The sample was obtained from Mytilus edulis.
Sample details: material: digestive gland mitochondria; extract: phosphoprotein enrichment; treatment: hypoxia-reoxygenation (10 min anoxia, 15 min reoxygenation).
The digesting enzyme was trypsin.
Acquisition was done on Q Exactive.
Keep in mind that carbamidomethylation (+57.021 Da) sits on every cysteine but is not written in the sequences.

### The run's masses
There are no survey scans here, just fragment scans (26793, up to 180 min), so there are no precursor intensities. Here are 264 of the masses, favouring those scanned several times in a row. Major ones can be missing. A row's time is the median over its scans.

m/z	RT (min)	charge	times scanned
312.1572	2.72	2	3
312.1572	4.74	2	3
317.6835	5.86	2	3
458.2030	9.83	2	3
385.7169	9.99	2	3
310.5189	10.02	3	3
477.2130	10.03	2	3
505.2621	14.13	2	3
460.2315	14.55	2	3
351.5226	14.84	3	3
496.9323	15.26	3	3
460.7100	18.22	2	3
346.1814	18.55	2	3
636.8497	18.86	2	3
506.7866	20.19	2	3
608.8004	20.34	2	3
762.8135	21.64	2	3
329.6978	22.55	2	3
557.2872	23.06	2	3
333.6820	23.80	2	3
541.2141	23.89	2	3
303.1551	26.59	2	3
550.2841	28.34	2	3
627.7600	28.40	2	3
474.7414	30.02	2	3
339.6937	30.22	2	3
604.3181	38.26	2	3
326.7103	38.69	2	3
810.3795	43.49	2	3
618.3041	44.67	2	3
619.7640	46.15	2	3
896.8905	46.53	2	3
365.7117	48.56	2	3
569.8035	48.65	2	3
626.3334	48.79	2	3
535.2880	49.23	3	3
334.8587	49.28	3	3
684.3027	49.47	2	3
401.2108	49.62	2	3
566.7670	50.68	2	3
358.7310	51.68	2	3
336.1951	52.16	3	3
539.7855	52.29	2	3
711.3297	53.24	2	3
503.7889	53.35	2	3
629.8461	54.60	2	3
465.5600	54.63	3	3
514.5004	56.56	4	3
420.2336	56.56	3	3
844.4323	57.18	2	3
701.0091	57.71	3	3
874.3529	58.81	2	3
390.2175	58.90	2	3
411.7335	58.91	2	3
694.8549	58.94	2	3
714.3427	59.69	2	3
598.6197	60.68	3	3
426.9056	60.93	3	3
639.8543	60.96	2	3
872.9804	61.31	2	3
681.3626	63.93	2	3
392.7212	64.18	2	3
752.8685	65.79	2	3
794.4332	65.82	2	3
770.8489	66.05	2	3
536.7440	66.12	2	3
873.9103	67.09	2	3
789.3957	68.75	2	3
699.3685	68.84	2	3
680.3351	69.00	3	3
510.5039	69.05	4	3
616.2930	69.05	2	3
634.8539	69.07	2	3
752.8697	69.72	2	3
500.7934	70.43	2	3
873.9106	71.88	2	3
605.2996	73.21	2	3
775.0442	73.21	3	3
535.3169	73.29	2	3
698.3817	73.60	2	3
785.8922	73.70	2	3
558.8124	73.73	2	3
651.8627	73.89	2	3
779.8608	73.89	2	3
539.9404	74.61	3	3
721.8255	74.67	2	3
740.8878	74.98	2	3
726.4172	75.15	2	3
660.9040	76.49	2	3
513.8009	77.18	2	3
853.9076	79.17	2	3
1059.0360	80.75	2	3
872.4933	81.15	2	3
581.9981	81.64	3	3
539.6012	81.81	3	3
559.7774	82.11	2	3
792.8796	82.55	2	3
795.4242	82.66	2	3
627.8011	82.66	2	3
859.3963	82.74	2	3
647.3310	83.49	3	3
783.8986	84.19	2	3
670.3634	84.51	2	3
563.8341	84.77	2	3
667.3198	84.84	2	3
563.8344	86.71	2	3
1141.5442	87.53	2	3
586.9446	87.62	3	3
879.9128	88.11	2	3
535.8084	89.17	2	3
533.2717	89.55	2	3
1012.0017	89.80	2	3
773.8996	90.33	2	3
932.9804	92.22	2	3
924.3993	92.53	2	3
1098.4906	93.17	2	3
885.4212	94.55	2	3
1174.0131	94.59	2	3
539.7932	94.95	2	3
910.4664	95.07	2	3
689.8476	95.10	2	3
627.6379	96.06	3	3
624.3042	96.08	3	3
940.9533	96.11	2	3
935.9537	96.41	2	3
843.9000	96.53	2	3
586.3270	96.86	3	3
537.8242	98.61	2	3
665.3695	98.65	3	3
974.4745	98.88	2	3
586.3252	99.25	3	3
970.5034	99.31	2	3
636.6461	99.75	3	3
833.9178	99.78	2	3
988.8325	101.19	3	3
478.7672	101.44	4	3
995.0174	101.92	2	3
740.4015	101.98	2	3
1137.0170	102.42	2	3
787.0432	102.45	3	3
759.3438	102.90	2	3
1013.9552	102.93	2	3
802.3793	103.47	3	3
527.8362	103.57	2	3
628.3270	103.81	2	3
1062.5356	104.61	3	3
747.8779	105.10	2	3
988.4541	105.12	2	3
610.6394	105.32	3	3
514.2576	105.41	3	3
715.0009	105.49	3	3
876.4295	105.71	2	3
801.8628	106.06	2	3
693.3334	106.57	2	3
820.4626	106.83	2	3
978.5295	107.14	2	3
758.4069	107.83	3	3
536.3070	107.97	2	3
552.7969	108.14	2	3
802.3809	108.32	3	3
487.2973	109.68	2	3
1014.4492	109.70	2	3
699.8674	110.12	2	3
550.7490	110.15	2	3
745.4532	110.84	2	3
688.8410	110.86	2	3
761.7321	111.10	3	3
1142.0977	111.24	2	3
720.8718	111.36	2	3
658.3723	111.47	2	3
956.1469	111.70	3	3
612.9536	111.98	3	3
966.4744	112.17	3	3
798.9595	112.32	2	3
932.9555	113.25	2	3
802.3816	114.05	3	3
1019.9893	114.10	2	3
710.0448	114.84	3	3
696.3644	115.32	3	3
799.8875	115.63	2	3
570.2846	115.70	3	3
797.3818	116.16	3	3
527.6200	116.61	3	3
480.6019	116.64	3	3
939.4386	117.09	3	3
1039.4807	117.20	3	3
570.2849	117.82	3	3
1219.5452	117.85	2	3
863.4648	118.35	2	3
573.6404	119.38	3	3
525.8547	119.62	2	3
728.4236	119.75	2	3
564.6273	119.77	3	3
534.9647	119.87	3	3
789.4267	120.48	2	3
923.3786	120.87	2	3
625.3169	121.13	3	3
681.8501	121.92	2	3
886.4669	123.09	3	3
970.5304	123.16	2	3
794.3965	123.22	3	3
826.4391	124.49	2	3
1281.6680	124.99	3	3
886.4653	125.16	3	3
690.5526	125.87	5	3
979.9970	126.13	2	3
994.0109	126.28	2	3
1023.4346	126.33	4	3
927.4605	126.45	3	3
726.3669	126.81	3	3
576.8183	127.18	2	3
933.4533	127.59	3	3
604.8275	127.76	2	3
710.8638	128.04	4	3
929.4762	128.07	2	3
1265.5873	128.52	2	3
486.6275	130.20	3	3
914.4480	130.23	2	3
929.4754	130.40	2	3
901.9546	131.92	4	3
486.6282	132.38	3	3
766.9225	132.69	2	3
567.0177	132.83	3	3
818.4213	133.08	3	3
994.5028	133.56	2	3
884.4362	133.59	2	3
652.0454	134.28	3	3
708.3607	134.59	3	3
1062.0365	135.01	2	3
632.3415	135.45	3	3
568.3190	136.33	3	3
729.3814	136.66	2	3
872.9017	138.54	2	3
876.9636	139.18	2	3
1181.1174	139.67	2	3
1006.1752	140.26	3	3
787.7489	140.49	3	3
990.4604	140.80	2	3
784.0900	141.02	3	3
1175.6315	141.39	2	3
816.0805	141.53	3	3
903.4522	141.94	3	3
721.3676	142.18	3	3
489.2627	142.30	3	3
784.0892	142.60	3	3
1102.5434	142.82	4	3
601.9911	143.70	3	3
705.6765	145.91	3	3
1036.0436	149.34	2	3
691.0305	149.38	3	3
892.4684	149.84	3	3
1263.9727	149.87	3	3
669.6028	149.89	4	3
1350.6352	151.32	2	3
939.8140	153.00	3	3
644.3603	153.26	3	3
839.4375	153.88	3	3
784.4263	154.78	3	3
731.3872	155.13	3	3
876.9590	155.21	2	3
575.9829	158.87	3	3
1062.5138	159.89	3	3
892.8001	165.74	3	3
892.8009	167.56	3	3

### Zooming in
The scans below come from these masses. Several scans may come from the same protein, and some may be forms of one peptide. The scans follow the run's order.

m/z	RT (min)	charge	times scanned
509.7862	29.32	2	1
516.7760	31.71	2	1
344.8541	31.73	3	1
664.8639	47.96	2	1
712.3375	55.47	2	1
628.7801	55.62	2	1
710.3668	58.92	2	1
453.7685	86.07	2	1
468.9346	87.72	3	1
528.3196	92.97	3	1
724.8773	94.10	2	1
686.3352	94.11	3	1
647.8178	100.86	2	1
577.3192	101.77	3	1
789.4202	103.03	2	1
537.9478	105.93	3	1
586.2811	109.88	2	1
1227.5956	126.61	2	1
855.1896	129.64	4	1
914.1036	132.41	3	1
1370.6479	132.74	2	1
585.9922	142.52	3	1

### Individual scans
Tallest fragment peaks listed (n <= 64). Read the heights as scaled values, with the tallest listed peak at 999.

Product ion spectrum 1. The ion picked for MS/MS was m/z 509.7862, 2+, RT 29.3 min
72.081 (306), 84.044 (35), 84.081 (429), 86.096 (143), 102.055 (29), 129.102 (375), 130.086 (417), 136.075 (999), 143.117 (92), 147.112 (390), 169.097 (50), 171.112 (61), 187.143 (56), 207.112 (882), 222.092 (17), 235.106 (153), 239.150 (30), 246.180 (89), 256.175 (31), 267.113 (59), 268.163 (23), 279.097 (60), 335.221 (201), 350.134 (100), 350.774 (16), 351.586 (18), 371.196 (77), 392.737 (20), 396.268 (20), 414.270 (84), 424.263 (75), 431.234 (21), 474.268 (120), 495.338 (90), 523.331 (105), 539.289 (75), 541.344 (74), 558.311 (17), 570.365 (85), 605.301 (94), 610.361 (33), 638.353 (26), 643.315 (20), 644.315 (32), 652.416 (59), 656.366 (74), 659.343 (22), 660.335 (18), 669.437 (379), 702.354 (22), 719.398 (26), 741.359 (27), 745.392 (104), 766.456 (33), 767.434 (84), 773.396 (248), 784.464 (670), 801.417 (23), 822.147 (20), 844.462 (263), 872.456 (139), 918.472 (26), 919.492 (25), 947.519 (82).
Possible sequences:
* AYDVRPAVK: confident, 99%
Protein: proton-translocating NAD(P)(+) transhydrogenase (MEDL_67660, A0A8S3VMN0)
What each peak is:
V immonium 72.081
K-NH3 immonium 84.081
y1-H2O 129.102
y1-NH3 130.086
Y immonium 136.075
int(AV-CO) 143.117
y1 147.112
int(PA) 169.097
int(AV) 171.112
a2 207.112
b2 235.106
y2 246.180
int(VR) 256.175
int(PAV) 268.163
int(YD) 279.097
y6²⁺ 335.221
b3 350.134
y7²⁺ 392.737
y4 414.270
int(VRPA) 424.263
y8²⁺ 474.268
y5 570.365
b5 605.301
y6-NH3 652.416
y6 669.437
b6 702.354
a7 745.392
y7-H2O 766.456
y7-NH3 767.434
b7 773.396
y7 784.464
a8 844.462
b8 872.456
y8 947.519

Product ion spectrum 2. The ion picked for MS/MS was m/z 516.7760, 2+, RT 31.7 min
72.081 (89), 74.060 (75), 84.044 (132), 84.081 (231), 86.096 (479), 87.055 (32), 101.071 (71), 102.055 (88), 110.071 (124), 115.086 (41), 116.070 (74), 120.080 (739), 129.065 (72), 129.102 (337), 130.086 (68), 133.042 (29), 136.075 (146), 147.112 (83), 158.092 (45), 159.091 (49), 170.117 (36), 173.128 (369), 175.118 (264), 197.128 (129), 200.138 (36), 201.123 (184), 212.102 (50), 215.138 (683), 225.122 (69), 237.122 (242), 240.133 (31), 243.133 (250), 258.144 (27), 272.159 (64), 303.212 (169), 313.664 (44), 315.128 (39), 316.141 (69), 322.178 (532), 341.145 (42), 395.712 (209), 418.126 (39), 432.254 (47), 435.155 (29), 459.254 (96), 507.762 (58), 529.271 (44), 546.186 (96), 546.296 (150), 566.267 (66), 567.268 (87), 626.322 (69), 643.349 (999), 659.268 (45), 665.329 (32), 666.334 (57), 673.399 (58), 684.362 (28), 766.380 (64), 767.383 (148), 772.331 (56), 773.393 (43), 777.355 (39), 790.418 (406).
Possible sequences:
* EIFPNEKR: confident, 99%
Protein: proton-translocating NAD(P)(+) transhydrogenase (MEDL_67660, A0A8S3VMN0)
What each peak is:
E-H2O immonium 84.044
K-NH3 immonium 84.081
L/I immonium 86.096
N immonium 87.055
a1 102.055
F immonium 120.080
y1-NH3 158.092
y1 175.118
int(PN) 212.102
a2 215.138
b2-H2O 225.122
int(EK-H2O) 240.133
b2 243.133
int(EK) 258.144
y2 303.212
y5-NH3²⁺ 313.664
y5²⁺ 322.178
int(PNE) 341.145
y6²⁺ 395.712
y3 432.254
y4-NH3 529.271
y4 546.296
y5-NH3 626.322
y5 643.349
y6-NH3 773.393
y6 790.418

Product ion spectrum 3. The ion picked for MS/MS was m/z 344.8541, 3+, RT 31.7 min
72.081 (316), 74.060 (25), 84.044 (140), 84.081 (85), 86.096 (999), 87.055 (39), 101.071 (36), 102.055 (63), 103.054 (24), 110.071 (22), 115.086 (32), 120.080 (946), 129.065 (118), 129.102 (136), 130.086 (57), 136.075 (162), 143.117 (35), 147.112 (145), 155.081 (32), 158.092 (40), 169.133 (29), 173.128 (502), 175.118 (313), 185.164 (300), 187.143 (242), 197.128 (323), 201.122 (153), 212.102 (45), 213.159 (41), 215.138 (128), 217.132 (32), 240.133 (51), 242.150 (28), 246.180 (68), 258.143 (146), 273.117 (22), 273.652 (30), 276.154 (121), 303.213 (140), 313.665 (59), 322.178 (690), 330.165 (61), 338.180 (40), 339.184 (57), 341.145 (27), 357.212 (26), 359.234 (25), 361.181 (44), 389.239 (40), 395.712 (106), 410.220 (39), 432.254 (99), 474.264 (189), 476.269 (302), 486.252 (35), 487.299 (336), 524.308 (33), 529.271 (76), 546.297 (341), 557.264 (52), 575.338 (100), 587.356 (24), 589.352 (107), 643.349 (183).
Same neutral mass as scan 2, at another charge and at about the same time. Shared peaks include that scan's y1, y2, y3, y4, y5, y5²⁺ and y6²⁺.
Possible sequences:
* EIFPNEKR: confident, 99%
Protein: proton-translocating NAD(P)(+) transhydrogenase (MEDL_67660, A0A8S3VMN0)
What each peak is:
E-H2O immonium 84.044
K-NH3 immonium 84.081
L/I immonium 86.096
N immonium 87.055
a1 102.055
F immonium 120.080
y1-NH3 158.092
y1 175.118
int(PN) 212.102
a2 215.138
int(EK-H2O) 240.133
int(EK) 258.143
y4²⁺ 273.652
y2 303.213
y5-NH3²⁺ 313.665
y5²⁺ 322.178
int(PNE) 341.145
y6²⁺ 395.712
y3 432.254
y4-NH3 529.271
y4 546.297
y5 643.349

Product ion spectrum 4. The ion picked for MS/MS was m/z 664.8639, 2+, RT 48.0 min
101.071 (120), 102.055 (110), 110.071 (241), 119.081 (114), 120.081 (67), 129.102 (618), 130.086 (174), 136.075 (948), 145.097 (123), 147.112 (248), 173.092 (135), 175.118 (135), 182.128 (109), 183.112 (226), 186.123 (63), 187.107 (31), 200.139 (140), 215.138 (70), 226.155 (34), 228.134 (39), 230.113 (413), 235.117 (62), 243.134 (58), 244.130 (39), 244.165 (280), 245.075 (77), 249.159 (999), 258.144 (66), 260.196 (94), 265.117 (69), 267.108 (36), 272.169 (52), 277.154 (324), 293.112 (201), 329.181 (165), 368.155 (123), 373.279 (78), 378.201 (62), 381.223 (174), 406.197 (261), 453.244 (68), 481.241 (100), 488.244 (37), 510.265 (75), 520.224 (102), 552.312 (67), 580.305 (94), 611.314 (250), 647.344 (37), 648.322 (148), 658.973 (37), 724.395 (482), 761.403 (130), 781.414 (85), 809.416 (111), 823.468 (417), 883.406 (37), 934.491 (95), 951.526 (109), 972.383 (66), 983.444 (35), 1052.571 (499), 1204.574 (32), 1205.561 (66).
Possible sequences:
* YITQVITEHPK: confident, 99%
Protein: Protein farnesyltransferase/geranylgeranyltransferase type-1 subunit alpha (MEDL_57126, A0A8S3UN23)
What each peak is:
Q immonium 101.071
E immonium 102.055
H immonium 110.071
y1-H2O 129.102
y1-NH3 130.086
Y immonium 136.075
y1 147.112
int(QV-CO) 200.139
int(IT) 215.138
y2-H2O 226.155
int(QV) 228.134
int(TQ) 230.113
int(HP) 235.117
y2 244.165
a2 249.159
int(EH) 267.108
b2 277.154
int(TQV) 329.181
int(TEH) 368.155
b3 378.201
y3 381.223
int(ITEH) 481.241
b4-H2O 488.244
y4 510.265
y5 611.314
y6 724.395
y7 823.468
y8-NH3 934.491
y8 951.526
y9 1052.571

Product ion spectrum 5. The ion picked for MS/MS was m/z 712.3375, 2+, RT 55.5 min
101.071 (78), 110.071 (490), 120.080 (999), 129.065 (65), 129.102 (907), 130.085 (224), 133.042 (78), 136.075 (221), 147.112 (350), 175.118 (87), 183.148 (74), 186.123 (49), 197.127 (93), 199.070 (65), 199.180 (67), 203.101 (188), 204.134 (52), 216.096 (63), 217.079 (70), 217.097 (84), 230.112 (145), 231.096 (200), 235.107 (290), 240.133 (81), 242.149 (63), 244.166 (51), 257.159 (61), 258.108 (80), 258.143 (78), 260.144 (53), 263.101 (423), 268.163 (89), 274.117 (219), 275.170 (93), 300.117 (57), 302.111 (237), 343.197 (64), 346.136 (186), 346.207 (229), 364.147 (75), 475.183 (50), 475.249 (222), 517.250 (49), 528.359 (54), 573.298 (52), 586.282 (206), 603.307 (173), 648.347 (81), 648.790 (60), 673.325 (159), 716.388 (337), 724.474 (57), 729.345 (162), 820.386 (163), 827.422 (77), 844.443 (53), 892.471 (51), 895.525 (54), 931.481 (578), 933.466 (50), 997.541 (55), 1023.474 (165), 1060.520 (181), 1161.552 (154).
Possible sequences:
* FDTESQLQEAQK: confident, 99%
Protein: MTPAP (MEDL_24112, A0A8S3RTG5)
What each peak is:
Q immonium 101.071
F immonium 120.080
y1-H2O 129.102
y1-NH3 130.085
y1 147.112
int(DT-H2O) 199.070
int(TE-CO) 203.101
int(SQ) 216.096
int(DT) 217.079
int(QE-CO) 230.112
int(TE) 231.096
a2 235.107
int(QL) 242.149
y2-H2O 257.159
int(QE) 258.108
y2-NH3 258.143
b2 263.101
y2 275.170
b3-H2O 346.136
y3 346.207
b3 364.147
b4-H2O 475.183
y4 475.249
y5-NH3 586.282
y5 603.307
y6 716.388
y7-NH3 827.422
y7 844.443
y8 931.481
y9 1060.520

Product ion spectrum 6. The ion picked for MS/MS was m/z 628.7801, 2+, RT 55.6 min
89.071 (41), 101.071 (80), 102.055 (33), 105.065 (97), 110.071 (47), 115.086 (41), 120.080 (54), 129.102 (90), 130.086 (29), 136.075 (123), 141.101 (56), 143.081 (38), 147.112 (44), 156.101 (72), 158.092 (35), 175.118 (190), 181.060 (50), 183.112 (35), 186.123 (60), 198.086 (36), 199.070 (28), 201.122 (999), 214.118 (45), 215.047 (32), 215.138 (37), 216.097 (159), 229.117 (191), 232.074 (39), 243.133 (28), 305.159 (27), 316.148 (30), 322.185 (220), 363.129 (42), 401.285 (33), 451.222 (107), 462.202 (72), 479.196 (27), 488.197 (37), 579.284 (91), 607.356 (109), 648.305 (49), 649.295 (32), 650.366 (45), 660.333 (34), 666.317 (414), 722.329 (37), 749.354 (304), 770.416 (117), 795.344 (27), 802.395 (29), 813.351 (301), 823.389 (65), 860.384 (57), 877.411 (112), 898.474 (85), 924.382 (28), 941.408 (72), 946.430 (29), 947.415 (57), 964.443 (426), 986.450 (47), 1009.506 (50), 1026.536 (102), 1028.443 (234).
Possible sequences:
* DISQM[Oxidation]SQEFR: confident, 99%
Protein: proton-translocating NAD(P)(+) transhydrogenase (MEDL_67660, A0A8S3VMN0)
What each peak is:
Q immonium 101.071
E immonium 102.055
F immonium 120.080
y1-NH3 158.092
y1 175.118
int(SQ-H2O) 198.086
a2 201.122
int(SQ) 216.097
b2 229.117
y2-NH3 305.159
b3 316.148
y2 322.185
int(SQM[Oxidation]) 363.129
y7-H2O²⁺ 462.202
y4 579.284
y5-H2O 648.305
y5-NH3 649.295
y5 666.317
y6-CH4SO 749.354
y6-H2O 795.344
y6 813.351
y7-CH4SO 877.411
y7-NH3 924.382
y7 941.408
y8-CH4SO 964.443
y8 1028.443

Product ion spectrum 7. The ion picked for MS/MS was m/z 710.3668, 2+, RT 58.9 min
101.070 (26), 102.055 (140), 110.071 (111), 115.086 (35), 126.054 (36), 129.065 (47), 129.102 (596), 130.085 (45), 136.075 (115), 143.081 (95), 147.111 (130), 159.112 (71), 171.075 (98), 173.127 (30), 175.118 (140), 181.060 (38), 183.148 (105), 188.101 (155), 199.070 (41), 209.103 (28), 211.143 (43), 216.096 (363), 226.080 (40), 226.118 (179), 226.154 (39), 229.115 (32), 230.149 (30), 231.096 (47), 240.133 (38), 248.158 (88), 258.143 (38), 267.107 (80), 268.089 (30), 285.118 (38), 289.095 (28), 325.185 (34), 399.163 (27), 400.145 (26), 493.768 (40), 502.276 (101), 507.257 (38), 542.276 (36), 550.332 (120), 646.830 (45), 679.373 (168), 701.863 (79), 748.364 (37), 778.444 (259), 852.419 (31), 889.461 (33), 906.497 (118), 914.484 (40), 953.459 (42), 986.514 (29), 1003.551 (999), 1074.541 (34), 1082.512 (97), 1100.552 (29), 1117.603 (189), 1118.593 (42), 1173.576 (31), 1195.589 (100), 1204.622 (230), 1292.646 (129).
Possible sequences:
* NTSNPQVEYIVR: confident, 99%
Protein: TTC26 (MEDL_55745, A0A8S3UCS2)
What each peak is:
Q immonium 101.070
E immonium 102.055
Y immonium 136.075
y1 175.118
a2 188.101
b2-NH3 199.070
b2 216.096
int(PQ) 226.118
int(VE) 229.115
b3-H2O 285.118
int(PQV) 325.185
b4-H2O 399.163
b4-NH3 400.145
y8-NH3²⁺ 493.768
y8²⁺ 502.276
y4 550.332
y5 679.373
y6 778.444
y7 906.497
y8-NH3 986.514
y8 1003.551
y9 1117.603
y10 1204.622

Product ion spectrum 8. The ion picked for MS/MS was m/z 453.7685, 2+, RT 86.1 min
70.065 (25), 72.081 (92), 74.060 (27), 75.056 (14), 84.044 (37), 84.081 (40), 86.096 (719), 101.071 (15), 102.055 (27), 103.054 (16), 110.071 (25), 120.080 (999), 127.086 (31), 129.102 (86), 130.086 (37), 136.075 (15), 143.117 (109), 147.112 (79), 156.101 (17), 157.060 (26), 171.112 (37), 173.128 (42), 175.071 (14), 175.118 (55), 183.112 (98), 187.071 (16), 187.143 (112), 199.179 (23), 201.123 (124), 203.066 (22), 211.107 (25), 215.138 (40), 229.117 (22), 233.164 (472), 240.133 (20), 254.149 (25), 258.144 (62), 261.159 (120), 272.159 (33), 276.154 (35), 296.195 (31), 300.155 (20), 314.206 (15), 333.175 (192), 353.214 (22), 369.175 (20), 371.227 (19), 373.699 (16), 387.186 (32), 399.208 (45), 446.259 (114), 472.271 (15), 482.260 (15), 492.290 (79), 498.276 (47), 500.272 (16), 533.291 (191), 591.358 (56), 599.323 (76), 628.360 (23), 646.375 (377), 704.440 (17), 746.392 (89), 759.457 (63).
Possible sequences:
* FLLSIGEK: confident, 99%
Protein: proton-translocating NAD(P)(+) transhydrogenase (MEDL_67660, A0A8S3VMN0)
What each peak is:
E-H2O immonium 84.044
K-NH3 immonium 84.081
L/I immonium 86.096
E immonium 102.055
F immonium 120.080
y1-H2O 129.102
y1-NH3 130.086
int(IG-CO) 143.117
y1 147.112
int(IG) 171.112
int(LS-CO) 173.128
int(LS-H2O) 183.112
int(GE) 187.071
int(LS) 201.123
a2 233.164
y2-H2O 258.144
b2 261.159
y2 276.154
int(LLS-H2O) 296.195
int(IGE) 300.155
int(LLS) 314.206
y3 333.175
y7-H2O²⁺ 371.227
int(SIGE) 387.186
y4 446.259
y5 533.291
y6-H2O 628.360
y6 646.375
y7 759.457

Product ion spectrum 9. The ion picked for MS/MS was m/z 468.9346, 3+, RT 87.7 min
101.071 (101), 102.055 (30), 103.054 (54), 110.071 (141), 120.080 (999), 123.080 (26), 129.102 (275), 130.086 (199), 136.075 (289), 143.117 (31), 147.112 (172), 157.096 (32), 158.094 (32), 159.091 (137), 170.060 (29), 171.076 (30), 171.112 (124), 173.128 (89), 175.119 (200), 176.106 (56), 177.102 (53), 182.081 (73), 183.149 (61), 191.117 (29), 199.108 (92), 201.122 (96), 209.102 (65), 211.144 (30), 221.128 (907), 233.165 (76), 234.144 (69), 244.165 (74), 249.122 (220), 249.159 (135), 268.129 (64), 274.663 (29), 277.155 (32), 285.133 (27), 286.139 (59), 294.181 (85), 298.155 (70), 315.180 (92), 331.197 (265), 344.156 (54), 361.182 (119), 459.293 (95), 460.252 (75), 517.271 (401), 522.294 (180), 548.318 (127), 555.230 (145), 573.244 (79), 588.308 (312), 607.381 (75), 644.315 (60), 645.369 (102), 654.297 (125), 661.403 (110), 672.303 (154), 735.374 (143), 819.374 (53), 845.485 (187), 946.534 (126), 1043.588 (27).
Possible sequences:
* TFLPTSLWKPSK: confident, 99%
Protein: ENPP1_3 (MEDL_11298, A0A8S3QI48)
What each peak is:
F immonium 120.080
y1-H2O 129.102
y1-NH3 130.086
y1 147.112
y3-H2O²⁺ 157.096
W immonium 159.091
int(PT-CO) 171.112
int(SL-CO) 173.128
int(LP-CO) 183.149
int(PT) 199.108
int(SL) 201.122
int(LP) 211.144
a2 221.128
y2 234.144
b2 249.122
int(PTS-H2O) 268.129
int(PTS) 286.139
int(WK) 315.180
y3 331.197
y4 459.293
y9²⁺ 522.294
y5 645.369
y7 845.485
y8 946.534
y9 1043.588

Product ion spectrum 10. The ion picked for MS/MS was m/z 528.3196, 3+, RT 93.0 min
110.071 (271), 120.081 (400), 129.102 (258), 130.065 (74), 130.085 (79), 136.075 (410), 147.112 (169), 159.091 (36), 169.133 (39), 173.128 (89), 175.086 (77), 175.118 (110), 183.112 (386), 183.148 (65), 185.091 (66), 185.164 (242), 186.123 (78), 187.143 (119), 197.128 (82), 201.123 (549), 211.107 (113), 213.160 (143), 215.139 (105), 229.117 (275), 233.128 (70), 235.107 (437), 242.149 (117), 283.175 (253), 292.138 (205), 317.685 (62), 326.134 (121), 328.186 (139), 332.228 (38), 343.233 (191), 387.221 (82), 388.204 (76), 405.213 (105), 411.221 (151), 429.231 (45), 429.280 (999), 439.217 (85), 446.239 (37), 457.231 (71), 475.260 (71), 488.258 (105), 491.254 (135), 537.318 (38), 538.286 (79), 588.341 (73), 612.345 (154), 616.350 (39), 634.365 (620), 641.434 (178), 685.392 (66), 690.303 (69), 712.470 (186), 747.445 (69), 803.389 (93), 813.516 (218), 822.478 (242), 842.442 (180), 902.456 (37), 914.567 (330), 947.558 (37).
Possible sequences:
* EVDIVITTALVPGKK: confident, 99%
Protein: proton-translocating NAD(P)(+) transhydrogenase (MEDL_67660, A0A8S3VMN0)
What each peak is:
y1-H2O 129.102
y1-NH3 130.085
y1 147.112
a2 201.123
b2-H2O 211.107
b2 229.117
int(PGK) 283.175
b3-H2O 326.134
int(VDI) 328.186
y3 332.228
int(ITTA) 387.221
a4 429.231
y4 429.280
b4-H2O 439.217
b4 457.231
b5-H2O 538.286
y6 641.434
y7 712.470
y8 813.516
y9 914.567

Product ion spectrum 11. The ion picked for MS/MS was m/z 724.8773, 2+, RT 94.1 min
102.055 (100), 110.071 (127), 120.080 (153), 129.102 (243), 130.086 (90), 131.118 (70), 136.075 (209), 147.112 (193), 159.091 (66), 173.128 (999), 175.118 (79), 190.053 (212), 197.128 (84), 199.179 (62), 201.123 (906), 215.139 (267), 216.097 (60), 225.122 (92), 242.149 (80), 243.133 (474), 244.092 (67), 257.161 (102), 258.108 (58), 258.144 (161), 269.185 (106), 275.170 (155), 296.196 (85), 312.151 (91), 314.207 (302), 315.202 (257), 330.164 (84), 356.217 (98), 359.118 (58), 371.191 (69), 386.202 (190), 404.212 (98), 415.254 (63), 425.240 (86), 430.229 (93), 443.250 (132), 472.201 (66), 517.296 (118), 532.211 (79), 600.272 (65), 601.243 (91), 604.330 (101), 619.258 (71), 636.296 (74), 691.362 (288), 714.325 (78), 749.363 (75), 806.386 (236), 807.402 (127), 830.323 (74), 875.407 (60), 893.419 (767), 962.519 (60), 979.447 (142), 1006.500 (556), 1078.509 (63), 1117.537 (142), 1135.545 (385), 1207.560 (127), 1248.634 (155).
Possible sequences:
* TVIETECSQLIR: tentative, 60%
* another sequence or form: tentative, 40%
Protein: UPF0193 protein EVG1,UPF0193 protein EVG1 homolog (MEDL_4834, A0A8S3Q2L5), if the peptide is right
What each peak is:
E immonium 102.055
a2 173.128
y1 175.118
b2 201.123
b3-H2O 296.196
b3 314.207
a4 415.254
b4-H2O 425.240
b4 443.250
y8 1006.500
y9-H2O 1117.537
y9 1135.545
y10 1248.634

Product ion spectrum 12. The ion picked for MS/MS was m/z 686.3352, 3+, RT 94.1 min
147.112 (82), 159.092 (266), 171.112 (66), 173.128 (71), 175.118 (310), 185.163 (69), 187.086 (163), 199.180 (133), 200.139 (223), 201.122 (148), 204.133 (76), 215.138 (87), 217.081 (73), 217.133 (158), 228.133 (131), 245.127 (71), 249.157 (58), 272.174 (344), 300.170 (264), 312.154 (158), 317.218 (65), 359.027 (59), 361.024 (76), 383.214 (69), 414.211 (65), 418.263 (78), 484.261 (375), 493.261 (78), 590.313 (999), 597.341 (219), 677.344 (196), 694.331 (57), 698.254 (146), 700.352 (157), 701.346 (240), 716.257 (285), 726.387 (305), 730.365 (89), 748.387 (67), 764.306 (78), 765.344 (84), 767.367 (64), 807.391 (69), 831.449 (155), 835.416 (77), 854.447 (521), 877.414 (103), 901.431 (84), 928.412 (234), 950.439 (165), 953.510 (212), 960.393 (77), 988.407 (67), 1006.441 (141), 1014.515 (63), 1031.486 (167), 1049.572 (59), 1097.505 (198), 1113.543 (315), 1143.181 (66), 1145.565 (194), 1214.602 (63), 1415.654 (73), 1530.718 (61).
Possible sequences:
* LWNLDSNTCVQEITAHR: confident, 99%
Protein: STRN1_3_4 (MEDL_62921, A0A8S3VCC2)
What each peak is:
W immonium 159.092
y1 175.118
a2 272.174
b2 300.170
y3 383.214
b3 414.211
y4 484.261
y5 597.341
y6 726.387
y7 854.447
y8 953.510
y9 1113.543
y10 1214.602
y12 1415.654

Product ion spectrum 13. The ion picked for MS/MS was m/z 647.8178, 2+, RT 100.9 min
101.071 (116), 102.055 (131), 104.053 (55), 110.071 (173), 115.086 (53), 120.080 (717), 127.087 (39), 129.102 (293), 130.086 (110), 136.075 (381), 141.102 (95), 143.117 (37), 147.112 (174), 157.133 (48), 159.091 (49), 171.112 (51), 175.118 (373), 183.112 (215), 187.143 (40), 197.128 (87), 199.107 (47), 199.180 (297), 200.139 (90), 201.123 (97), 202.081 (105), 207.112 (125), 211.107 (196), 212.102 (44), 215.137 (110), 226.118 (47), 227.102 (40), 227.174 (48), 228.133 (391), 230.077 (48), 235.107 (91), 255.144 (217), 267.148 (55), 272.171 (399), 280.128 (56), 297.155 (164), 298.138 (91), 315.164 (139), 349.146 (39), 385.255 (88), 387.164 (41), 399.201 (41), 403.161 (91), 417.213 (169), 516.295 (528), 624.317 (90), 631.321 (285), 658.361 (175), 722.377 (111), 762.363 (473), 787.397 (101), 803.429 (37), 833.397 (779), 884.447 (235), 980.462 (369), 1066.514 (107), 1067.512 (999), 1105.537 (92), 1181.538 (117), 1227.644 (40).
Possible sequences:
* LNSFAMDMIPR: confident, 99%
Protein: proton-translocating NAD(P)(+) transhydrogenase (MEDL_67660, A0A8S3VMN0)
What each peak is:
M immonium 104.053
F immonium 120.080
y1 175.118
a2 200.139
int(NS) 202.081
int(SF-CO) 207.112
b2-NH3 211.107
b2 228.133
int(SF) 235.107
y2-NH3 255.144
y2 272.171
b3-H2O 297.155
b3-NH3 298.138
b3 315.164
y3 385.255
y4 516.295
y5 631.321
y6 762.363
y7 833.397
y8 980.462
y10 1181.538

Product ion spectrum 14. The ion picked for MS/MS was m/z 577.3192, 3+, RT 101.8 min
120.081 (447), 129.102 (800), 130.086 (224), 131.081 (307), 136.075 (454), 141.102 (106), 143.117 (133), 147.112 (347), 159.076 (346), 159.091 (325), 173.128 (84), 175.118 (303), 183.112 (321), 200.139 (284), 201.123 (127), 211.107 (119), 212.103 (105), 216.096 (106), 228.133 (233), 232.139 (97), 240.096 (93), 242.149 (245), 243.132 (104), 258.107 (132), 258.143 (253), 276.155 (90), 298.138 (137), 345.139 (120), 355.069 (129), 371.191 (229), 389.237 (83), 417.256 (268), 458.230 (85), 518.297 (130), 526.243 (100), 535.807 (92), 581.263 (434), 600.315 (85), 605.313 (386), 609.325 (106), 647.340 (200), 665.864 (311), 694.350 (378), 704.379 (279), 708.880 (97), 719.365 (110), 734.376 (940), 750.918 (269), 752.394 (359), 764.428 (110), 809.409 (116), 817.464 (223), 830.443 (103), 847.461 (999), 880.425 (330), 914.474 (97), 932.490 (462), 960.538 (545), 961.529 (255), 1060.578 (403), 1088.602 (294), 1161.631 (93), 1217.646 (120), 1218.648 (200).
Possible sequences:
* ASAGLLEQILSTENRK: confident, 99%
Protein: ADP-ribosyl cyclase/cyclic ADP-ribose hydrolase (MEDL_1258, A0A8S3PPX2)
What each peak is:
y1-H2O 129.102
y1-NH3 130.086
a2 131.081
y1 147.112
b2 159.076
b3-H2O 212.103
int(SAG) 216.096
int(AGL) 242.149
int(TEN) 345.139
int(LEQ) 371.191
y3 417.256
y10-H2O²⁺ 600.315
y10²⁺ 609.325
y5 647.340
y11²⁺ 665.864
y6 734.376
y13²⁺ 750.918
b8-H2O 752.394
y7-NH3 830.443
y7 847.461
y8 960.538
y9 1088.602
y10 1217.646

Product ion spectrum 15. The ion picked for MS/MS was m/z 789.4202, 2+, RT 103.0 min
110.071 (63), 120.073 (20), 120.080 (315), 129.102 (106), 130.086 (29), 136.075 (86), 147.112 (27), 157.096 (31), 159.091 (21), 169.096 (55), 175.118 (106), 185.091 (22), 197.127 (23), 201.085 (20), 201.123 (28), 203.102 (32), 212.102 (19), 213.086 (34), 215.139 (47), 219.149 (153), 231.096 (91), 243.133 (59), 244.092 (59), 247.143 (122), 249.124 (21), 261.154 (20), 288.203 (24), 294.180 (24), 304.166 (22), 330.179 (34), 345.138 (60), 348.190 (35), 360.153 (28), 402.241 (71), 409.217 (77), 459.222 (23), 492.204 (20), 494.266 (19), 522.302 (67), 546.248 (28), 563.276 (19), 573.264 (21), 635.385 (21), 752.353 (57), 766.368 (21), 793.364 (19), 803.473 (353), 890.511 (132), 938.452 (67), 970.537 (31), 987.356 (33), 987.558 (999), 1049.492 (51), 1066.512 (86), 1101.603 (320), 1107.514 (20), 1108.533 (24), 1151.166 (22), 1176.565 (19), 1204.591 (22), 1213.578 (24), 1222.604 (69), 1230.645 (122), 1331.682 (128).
Possible sequences:
* VFTENPSPALLSFR: confident, 99%
Protein: FCHO (MEDL_32047, A0A8S3SC50)
What each peak is:
F immonium 120.080
int(PS-CO) 157.096
int(PA) 169.096
y1 175.118
int(PS) 185.091
int(LS) 201.123
int(TE-CO) 203.102
int(NP) 212.102
int(TE-H2O) 213.086
a2 219.149
int(TE) 231.096
int(EN) 244.092
b2 247.143
int(FT) 249.124
b3-H2O 330.179
int(TEN) 345.138
b3 348.190
y7²⁺ 402.241
y3 409.217
b4-H2O 459.222
int(FTEN) 492.204
y4 522.302
b5-H2O 573.264
y5 635.385
y7 803.473
y8 890.511
y9-NH3 970.537
y9 987.558
y10 1101.603
y11 1230.645
y12 1331.682

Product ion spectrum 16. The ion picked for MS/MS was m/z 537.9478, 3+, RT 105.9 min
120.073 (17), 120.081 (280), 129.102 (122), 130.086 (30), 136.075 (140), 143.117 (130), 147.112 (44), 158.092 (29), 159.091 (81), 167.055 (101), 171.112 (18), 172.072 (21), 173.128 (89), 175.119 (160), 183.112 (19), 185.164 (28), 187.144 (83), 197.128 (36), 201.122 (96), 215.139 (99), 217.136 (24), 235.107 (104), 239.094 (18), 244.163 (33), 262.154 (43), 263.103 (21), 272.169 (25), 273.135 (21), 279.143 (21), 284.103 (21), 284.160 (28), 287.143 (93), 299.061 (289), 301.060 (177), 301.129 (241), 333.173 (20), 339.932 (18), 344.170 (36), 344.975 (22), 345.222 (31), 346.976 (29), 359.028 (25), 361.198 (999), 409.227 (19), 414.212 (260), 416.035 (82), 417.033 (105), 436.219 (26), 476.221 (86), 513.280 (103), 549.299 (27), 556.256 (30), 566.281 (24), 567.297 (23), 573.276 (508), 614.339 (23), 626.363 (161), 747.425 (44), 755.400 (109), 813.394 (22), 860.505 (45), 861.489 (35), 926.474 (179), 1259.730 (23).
Possible sequences:
* YHLVLENGLPDWR: confident, 99%
Protein: DNAJC1 (MEDL_8328, A0A8S3Q895)
What each peak is:
Y immonium 136.075
int(GL-CO) 143.117
y1-NH3 158.092
W immonium 159.091
int(GL) 171.112
int(NG) 172.072
y1 175.119
a2 273.135
y4²⁺ 287.143
b2 301.129
y2-NH3 344.170
y2 361.198
b3 414.212
y3 476.221
b4 513.280
y4-NH3 556.256
y4 573.276
b5 626.363
b6 755.400
b8 926.474

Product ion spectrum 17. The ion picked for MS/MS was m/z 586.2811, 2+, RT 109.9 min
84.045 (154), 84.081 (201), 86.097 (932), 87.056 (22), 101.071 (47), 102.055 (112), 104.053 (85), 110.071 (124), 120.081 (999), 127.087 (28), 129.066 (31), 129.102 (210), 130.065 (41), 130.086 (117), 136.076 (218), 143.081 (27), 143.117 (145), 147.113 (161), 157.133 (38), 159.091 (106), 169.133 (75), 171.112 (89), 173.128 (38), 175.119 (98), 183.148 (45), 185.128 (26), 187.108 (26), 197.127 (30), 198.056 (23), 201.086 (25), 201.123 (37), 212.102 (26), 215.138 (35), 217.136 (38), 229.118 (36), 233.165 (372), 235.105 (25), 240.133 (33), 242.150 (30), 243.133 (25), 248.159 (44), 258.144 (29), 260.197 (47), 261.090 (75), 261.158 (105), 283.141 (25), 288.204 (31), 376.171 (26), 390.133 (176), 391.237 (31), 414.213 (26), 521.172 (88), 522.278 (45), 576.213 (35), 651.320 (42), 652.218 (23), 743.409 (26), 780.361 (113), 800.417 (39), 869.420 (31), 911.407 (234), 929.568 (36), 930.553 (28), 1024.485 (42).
Possible sequences:
* FLMEEMMIK: confident, 99%
Protein: Ras-related protein Rab (MEDL_11333, A0A8S3QP68)
What each peak is:
E-H2O immonium 84.045
K-NH3 immonium 84.081
L/I immonium 86.097
E immonium 102.055
M immonium 104.053
F immonium 120.081
y1-H2O 129.102
y1-NH3 130.086
y1 147.113
a2 233.165
y2 260.197
int(ME) 261.090
b2 261.158
int(MMI) 376.171
int(MEE) 390.133
y3 391.237
int(MEEM) 521.172
y4 522.278
y5 651.320
y6 780.361
y7 911.407
y8 1024.485

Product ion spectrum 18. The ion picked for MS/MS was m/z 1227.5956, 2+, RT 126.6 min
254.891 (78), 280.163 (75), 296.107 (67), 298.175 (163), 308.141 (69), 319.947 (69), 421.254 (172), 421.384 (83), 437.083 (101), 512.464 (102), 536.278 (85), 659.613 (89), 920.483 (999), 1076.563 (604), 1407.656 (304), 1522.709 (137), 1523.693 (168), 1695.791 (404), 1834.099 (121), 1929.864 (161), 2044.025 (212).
Possible sequences:
* SPLLNSFTADTDDGVPTSVDFVR selected as M+1: fairly confident, 85%
* another sequence or form: doubtful, 15%
Protein: STRN1_3_4 (MEDL_62921, A0A8S3VCC2)
What each peak is:
b3-H2O 280.163
b3 298.175
y3 421.254
y4 536.278
y8 920.483
y10 1076.563
y13 1407.656
y14 1522.709

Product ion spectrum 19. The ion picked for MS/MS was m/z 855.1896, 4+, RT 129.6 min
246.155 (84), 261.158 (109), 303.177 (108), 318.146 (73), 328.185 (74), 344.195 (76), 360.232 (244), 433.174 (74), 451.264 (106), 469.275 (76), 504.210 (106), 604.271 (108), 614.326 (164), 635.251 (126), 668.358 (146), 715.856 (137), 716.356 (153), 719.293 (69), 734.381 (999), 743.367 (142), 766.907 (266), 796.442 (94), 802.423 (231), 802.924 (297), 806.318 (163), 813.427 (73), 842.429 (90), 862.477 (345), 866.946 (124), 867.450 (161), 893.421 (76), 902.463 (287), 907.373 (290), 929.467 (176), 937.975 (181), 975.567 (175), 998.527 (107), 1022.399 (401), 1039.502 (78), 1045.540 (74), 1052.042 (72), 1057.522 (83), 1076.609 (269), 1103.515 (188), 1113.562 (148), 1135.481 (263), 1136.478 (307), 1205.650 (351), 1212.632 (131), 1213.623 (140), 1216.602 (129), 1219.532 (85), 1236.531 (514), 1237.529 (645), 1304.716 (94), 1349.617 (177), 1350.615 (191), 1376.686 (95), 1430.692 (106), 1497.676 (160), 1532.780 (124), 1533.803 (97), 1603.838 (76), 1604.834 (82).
Possible sequences:
* AM[Oxidation]VDAMKPGSVIVDLAAEAGGNVETIKPGELYR: confident, 99%
Protein: proton-translocating NAD(P)(+) transhydrogenase (MEDL_67660, A0A8S3VMN0)
What each peak is:
b3 318.146
int(IVD) 328.185
b4 433.174
y3 451.264
b5 504.210
b6 635.251
b14²⁺ 715.856
b14²⁺ M+1 716.356
y6 734.381
y14²⁺ 766.907
y15²⁺ 802.423
y15²⁺ M+1 802.924
y7 862.477
y16²⁺ 866.946
y16²⁺ M+1 867.450
y17²⁺ 902.463
y18-NH3²⁺ 929.467
y18²⁺ 937.975
y8 975.567
y20²⁺ 1052.042
b22²⁺ 1057.522
y9 1076.609
b11 1103.515
y10 1205.650
b12 1216.602
y11 1304.716
b14 1430.692
y15 1603.838
y15 M+1 1604.834
Another precursor seems to contribute: VLFITLDTSDEDNAR [z=2] - y2 246.155, y5 604.271, y6 719.293, y8 907.373, y9 1022.399, y10 1135.481, y11 1236.531, y12 1349.617

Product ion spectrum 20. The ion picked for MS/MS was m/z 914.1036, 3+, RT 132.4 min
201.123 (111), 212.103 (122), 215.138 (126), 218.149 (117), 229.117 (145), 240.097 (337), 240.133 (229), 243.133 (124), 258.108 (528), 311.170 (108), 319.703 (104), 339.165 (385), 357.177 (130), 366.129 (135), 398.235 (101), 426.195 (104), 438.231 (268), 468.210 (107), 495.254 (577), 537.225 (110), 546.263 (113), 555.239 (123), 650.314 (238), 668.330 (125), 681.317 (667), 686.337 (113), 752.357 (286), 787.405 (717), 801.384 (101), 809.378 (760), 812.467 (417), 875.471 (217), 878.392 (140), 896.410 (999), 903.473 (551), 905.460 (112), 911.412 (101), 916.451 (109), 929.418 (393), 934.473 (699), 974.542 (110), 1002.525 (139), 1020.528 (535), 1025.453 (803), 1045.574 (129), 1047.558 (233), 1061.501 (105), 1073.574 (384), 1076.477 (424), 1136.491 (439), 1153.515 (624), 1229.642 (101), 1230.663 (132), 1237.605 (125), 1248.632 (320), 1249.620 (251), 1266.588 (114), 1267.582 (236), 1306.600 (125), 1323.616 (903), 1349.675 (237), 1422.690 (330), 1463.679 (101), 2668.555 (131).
Possible sequences:
* EQVESLGGEFLEVGIQESGAGEGGYAK: confident, 99%
Protein: proton-translocating NAD(P)(+) transhydrogenase (MEDL_67660, A0A8S3VMN0)
What each peak is:
y2-NH3 201.123
int(LE-CO) 215.138
y2 218.149
int(VE) 229.117
b2-H2O 240.097
int(LE) 243.133
b2 258.108
b3-H2O 339.165
b3 357.177
y4 438.231
b4-H2O 468.210
y5 495.254
b5-H2O 555.239
b6-H2O 668.330
y7 681.317
b6 686.337
y8 752.357
y9 809.378
y10-H2O 878.392
y10 896.410
b9-H2O 911.412
b9 929.418
y11 1025.453
b10 1076.477
y12-NH3 1136.491
y12 1153.515
y13 1266.588
y14-NH3 1306.600
y14 1323.616
y15 1422.690

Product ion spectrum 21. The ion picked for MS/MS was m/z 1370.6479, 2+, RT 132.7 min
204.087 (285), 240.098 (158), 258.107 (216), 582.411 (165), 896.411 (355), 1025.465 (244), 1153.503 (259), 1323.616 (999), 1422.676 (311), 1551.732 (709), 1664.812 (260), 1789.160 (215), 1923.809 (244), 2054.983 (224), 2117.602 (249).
The same neutral mass as scan 20, in a different charge state and at about the same time. Shared peaks include that scan's b2, y10, y11, y12, y14 and y15.
Possible sequences:
* EQVESLGGEFLEVGIQESGAGEGGYAK: fairly confident, 90%
Protein: proton-translocating NAD(P)(+) transhydrogenase (MEDL_67660, A0A8S3VMN0)
What each peak is:
b2-H2O 240.098
b2 258.107
y10 896.411
y11 1025.465
y12 1153.503
y14 1323.616
y15 1422.676
y16 1551.732
y17 1664.812
y21 2054.983

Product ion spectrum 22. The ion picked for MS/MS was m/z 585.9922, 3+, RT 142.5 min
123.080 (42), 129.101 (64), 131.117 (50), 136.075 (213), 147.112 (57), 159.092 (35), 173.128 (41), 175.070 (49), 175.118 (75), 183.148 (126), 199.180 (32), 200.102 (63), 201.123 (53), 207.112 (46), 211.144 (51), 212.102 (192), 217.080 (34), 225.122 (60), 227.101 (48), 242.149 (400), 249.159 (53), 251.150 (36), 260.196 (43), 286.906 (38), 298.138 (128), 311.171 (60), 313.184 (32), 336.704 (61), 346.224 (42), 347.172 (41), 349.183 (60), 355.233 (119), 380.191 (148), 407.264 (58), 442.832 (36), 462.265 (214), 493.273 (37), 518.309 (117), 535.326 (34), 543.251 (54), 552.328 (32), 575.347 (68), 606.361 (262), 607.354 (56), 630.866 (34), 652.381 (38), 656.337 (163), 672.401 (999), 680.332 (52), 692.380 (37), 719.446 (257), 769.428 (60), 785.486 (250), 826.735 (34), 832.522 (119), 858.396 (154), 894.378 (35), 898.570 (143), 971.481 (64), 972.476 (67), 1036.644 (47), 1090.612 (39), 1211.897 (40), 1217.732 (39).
Possible sequences:
* DSIYLEHLIPLLSSR: confident, 99%
Protein: ADP-ribosyl cyclase/cyclic ADP-ribose hydrolase (MEDL_1258, A0A8S3PPX2)
What each peak is:
Y immonium 136.075
int(SI-CO) 173.128
a2 175.070
y1 175.118
int(IP-CO) 183.148
int(SI) 201.123
int(IP) 211.144
int(HL) 251.150
b3-H2O 298.138
y6²⁺ 336.704
y3 349.183
int(LEH) 380.191
y4 462.265
int(LEHL) 493.273
int(YLEH) 543.251
y5 575.347
y11-NH3²⁺ 630.866
y6 672.401
y7 785.486
b7 858.396
y8 898.570
b8 971.481
b8 M+1 972.476

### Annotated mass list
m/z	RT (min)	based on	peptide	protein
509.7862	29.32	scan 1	AYDVRPAVK	proton-translocating NAD(P)(+) transhydrogenase (A0A8S3VMN0)
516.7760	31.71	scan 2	EIFPNEKR	proton-translocating NAD(P)(+) transhydrogenase (A0A8S3VMN0)
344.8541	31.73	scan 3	EIFPNEKR	proton-translocating NAD(P)(+) transhydrogenase (A0A8S3VMN0)
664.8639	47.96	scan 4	YITQVITEHPK	Protein farnesyltransferase/geranylgeranyltransferase type-1 subunit alpha (A0A8S3UN23)
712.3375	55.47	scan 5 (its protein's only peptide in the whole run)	FDTESQLQEAQK	MTPAP (A0A8S3RTG5) (rests on one peptide)
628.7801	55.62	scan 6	DISQM[Oxidation]SQEFR	proton-translocating NAD(P)(+) transhydrogenase (A0A8S3VMN0)
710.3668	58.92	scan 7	NTSNPQVEYIVR	TTC26 (A0A8S3UCS2)
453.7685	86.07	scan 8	FLLSIGEK	proton-translocating NAD(P)(+) transhydrogenase (A0A8S3VMN0)
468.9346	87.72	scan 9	TFLPTSLWKPSK	ENPP1_3 (A0A8S3QI48)
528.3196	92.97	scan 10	EVDIVITTALVPGKK	proton-translocating NAD(P)(+) transhydrogenase (A0A8S3VMN0)
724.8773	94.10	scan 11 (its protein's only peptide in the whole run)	TVIETECSQLIR (uncertain)	UPF0193 protein EVG1,UPF0193 protein EVG1 homolog (A0A8S3Q2L5), if the peptide is right (rests on one peptide)
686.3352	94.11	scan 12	LWNLDSNTCVQEITAHR	STRN1_3_4 (A0A8S3VCC2)
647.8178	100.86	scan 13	LNSFAMDMIPR	proton-translocating NAD(P)(+) transhydrogenase (A0A8S3VMN0)
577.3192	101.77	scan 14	ASAGLLEQILSTENRK	ADP-ribosyl cyclase/cyclic ADP-ribose hydrolase (A0A8S3PPX2)
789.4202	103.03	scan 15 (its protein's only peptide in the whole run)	VFTENPSPALLSFR	FCHO (A0A8S3SC50) (rests on one peptide)
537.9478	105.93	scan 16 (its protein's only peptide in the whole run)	YHLVLENGLPDWR	DNAJC1 (A0A8S3Q895) (rests on one peptide)
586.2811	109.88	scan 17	FLMEEMMIK	Ras-related protein Rab (A0A8S3QP68)
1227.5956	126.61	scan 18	SPLLNSFTADTDDGVPTSVDFVR selected as M+1	STRN1_3_4 (A0A8S3VCC2)
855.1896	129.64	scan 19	AM[Oxidation]VDAMKPGSVIVDLAAEAGGNVETIKPGELYR	proton-translocating NAD(P)(+) transhydrogenase (A0A8S3VMN0)
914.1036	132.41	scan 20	EQVESLGGEFLEVGIQESGAGEGGYAK	proton-translocating NAD(P)(+) transhydrogenase (A0A8S3VMN0)
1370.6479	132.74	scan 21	EQVESLGGEFLEVGIQESGAGEGGYAK	proton-translocating NAD(P)(+) transhydrogenase (A0A8S3VMN0)
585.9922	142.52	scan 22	DSIYLEHLIPLLSSR	ADP-ribosyl cyclase/cyclic ADP-ribose hydrolase (A0A8S3PPX2)

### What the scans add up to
- Scans 1, 2, 3, 6, 8, 10, 13, 19, 20 and 21: 8 peptides of proton-translocating NAD(P)(+) transhydrogenase (MEDL_67660, A0A8S3VMN0). These scans cover residues 59-66, 161-171, 244-289, 302-316, 324-356 and 387-394 of its 665 residues.
- Scans 12 and 18: 2 peptides of STRN1_3_4 (MEDL_62921, A0A8S3VCC2). These scans cover residues 615-637 and 745-761 of its 793 residues.
- Scans 14 and 22: 2 peptides of ADP-ribosyl cyclase/cyclic ADP-ribose hydrolase (MEDL_1258, A0A8S3PPX2). These scans cover residues 329-344 and 506-520 of its 957 residues.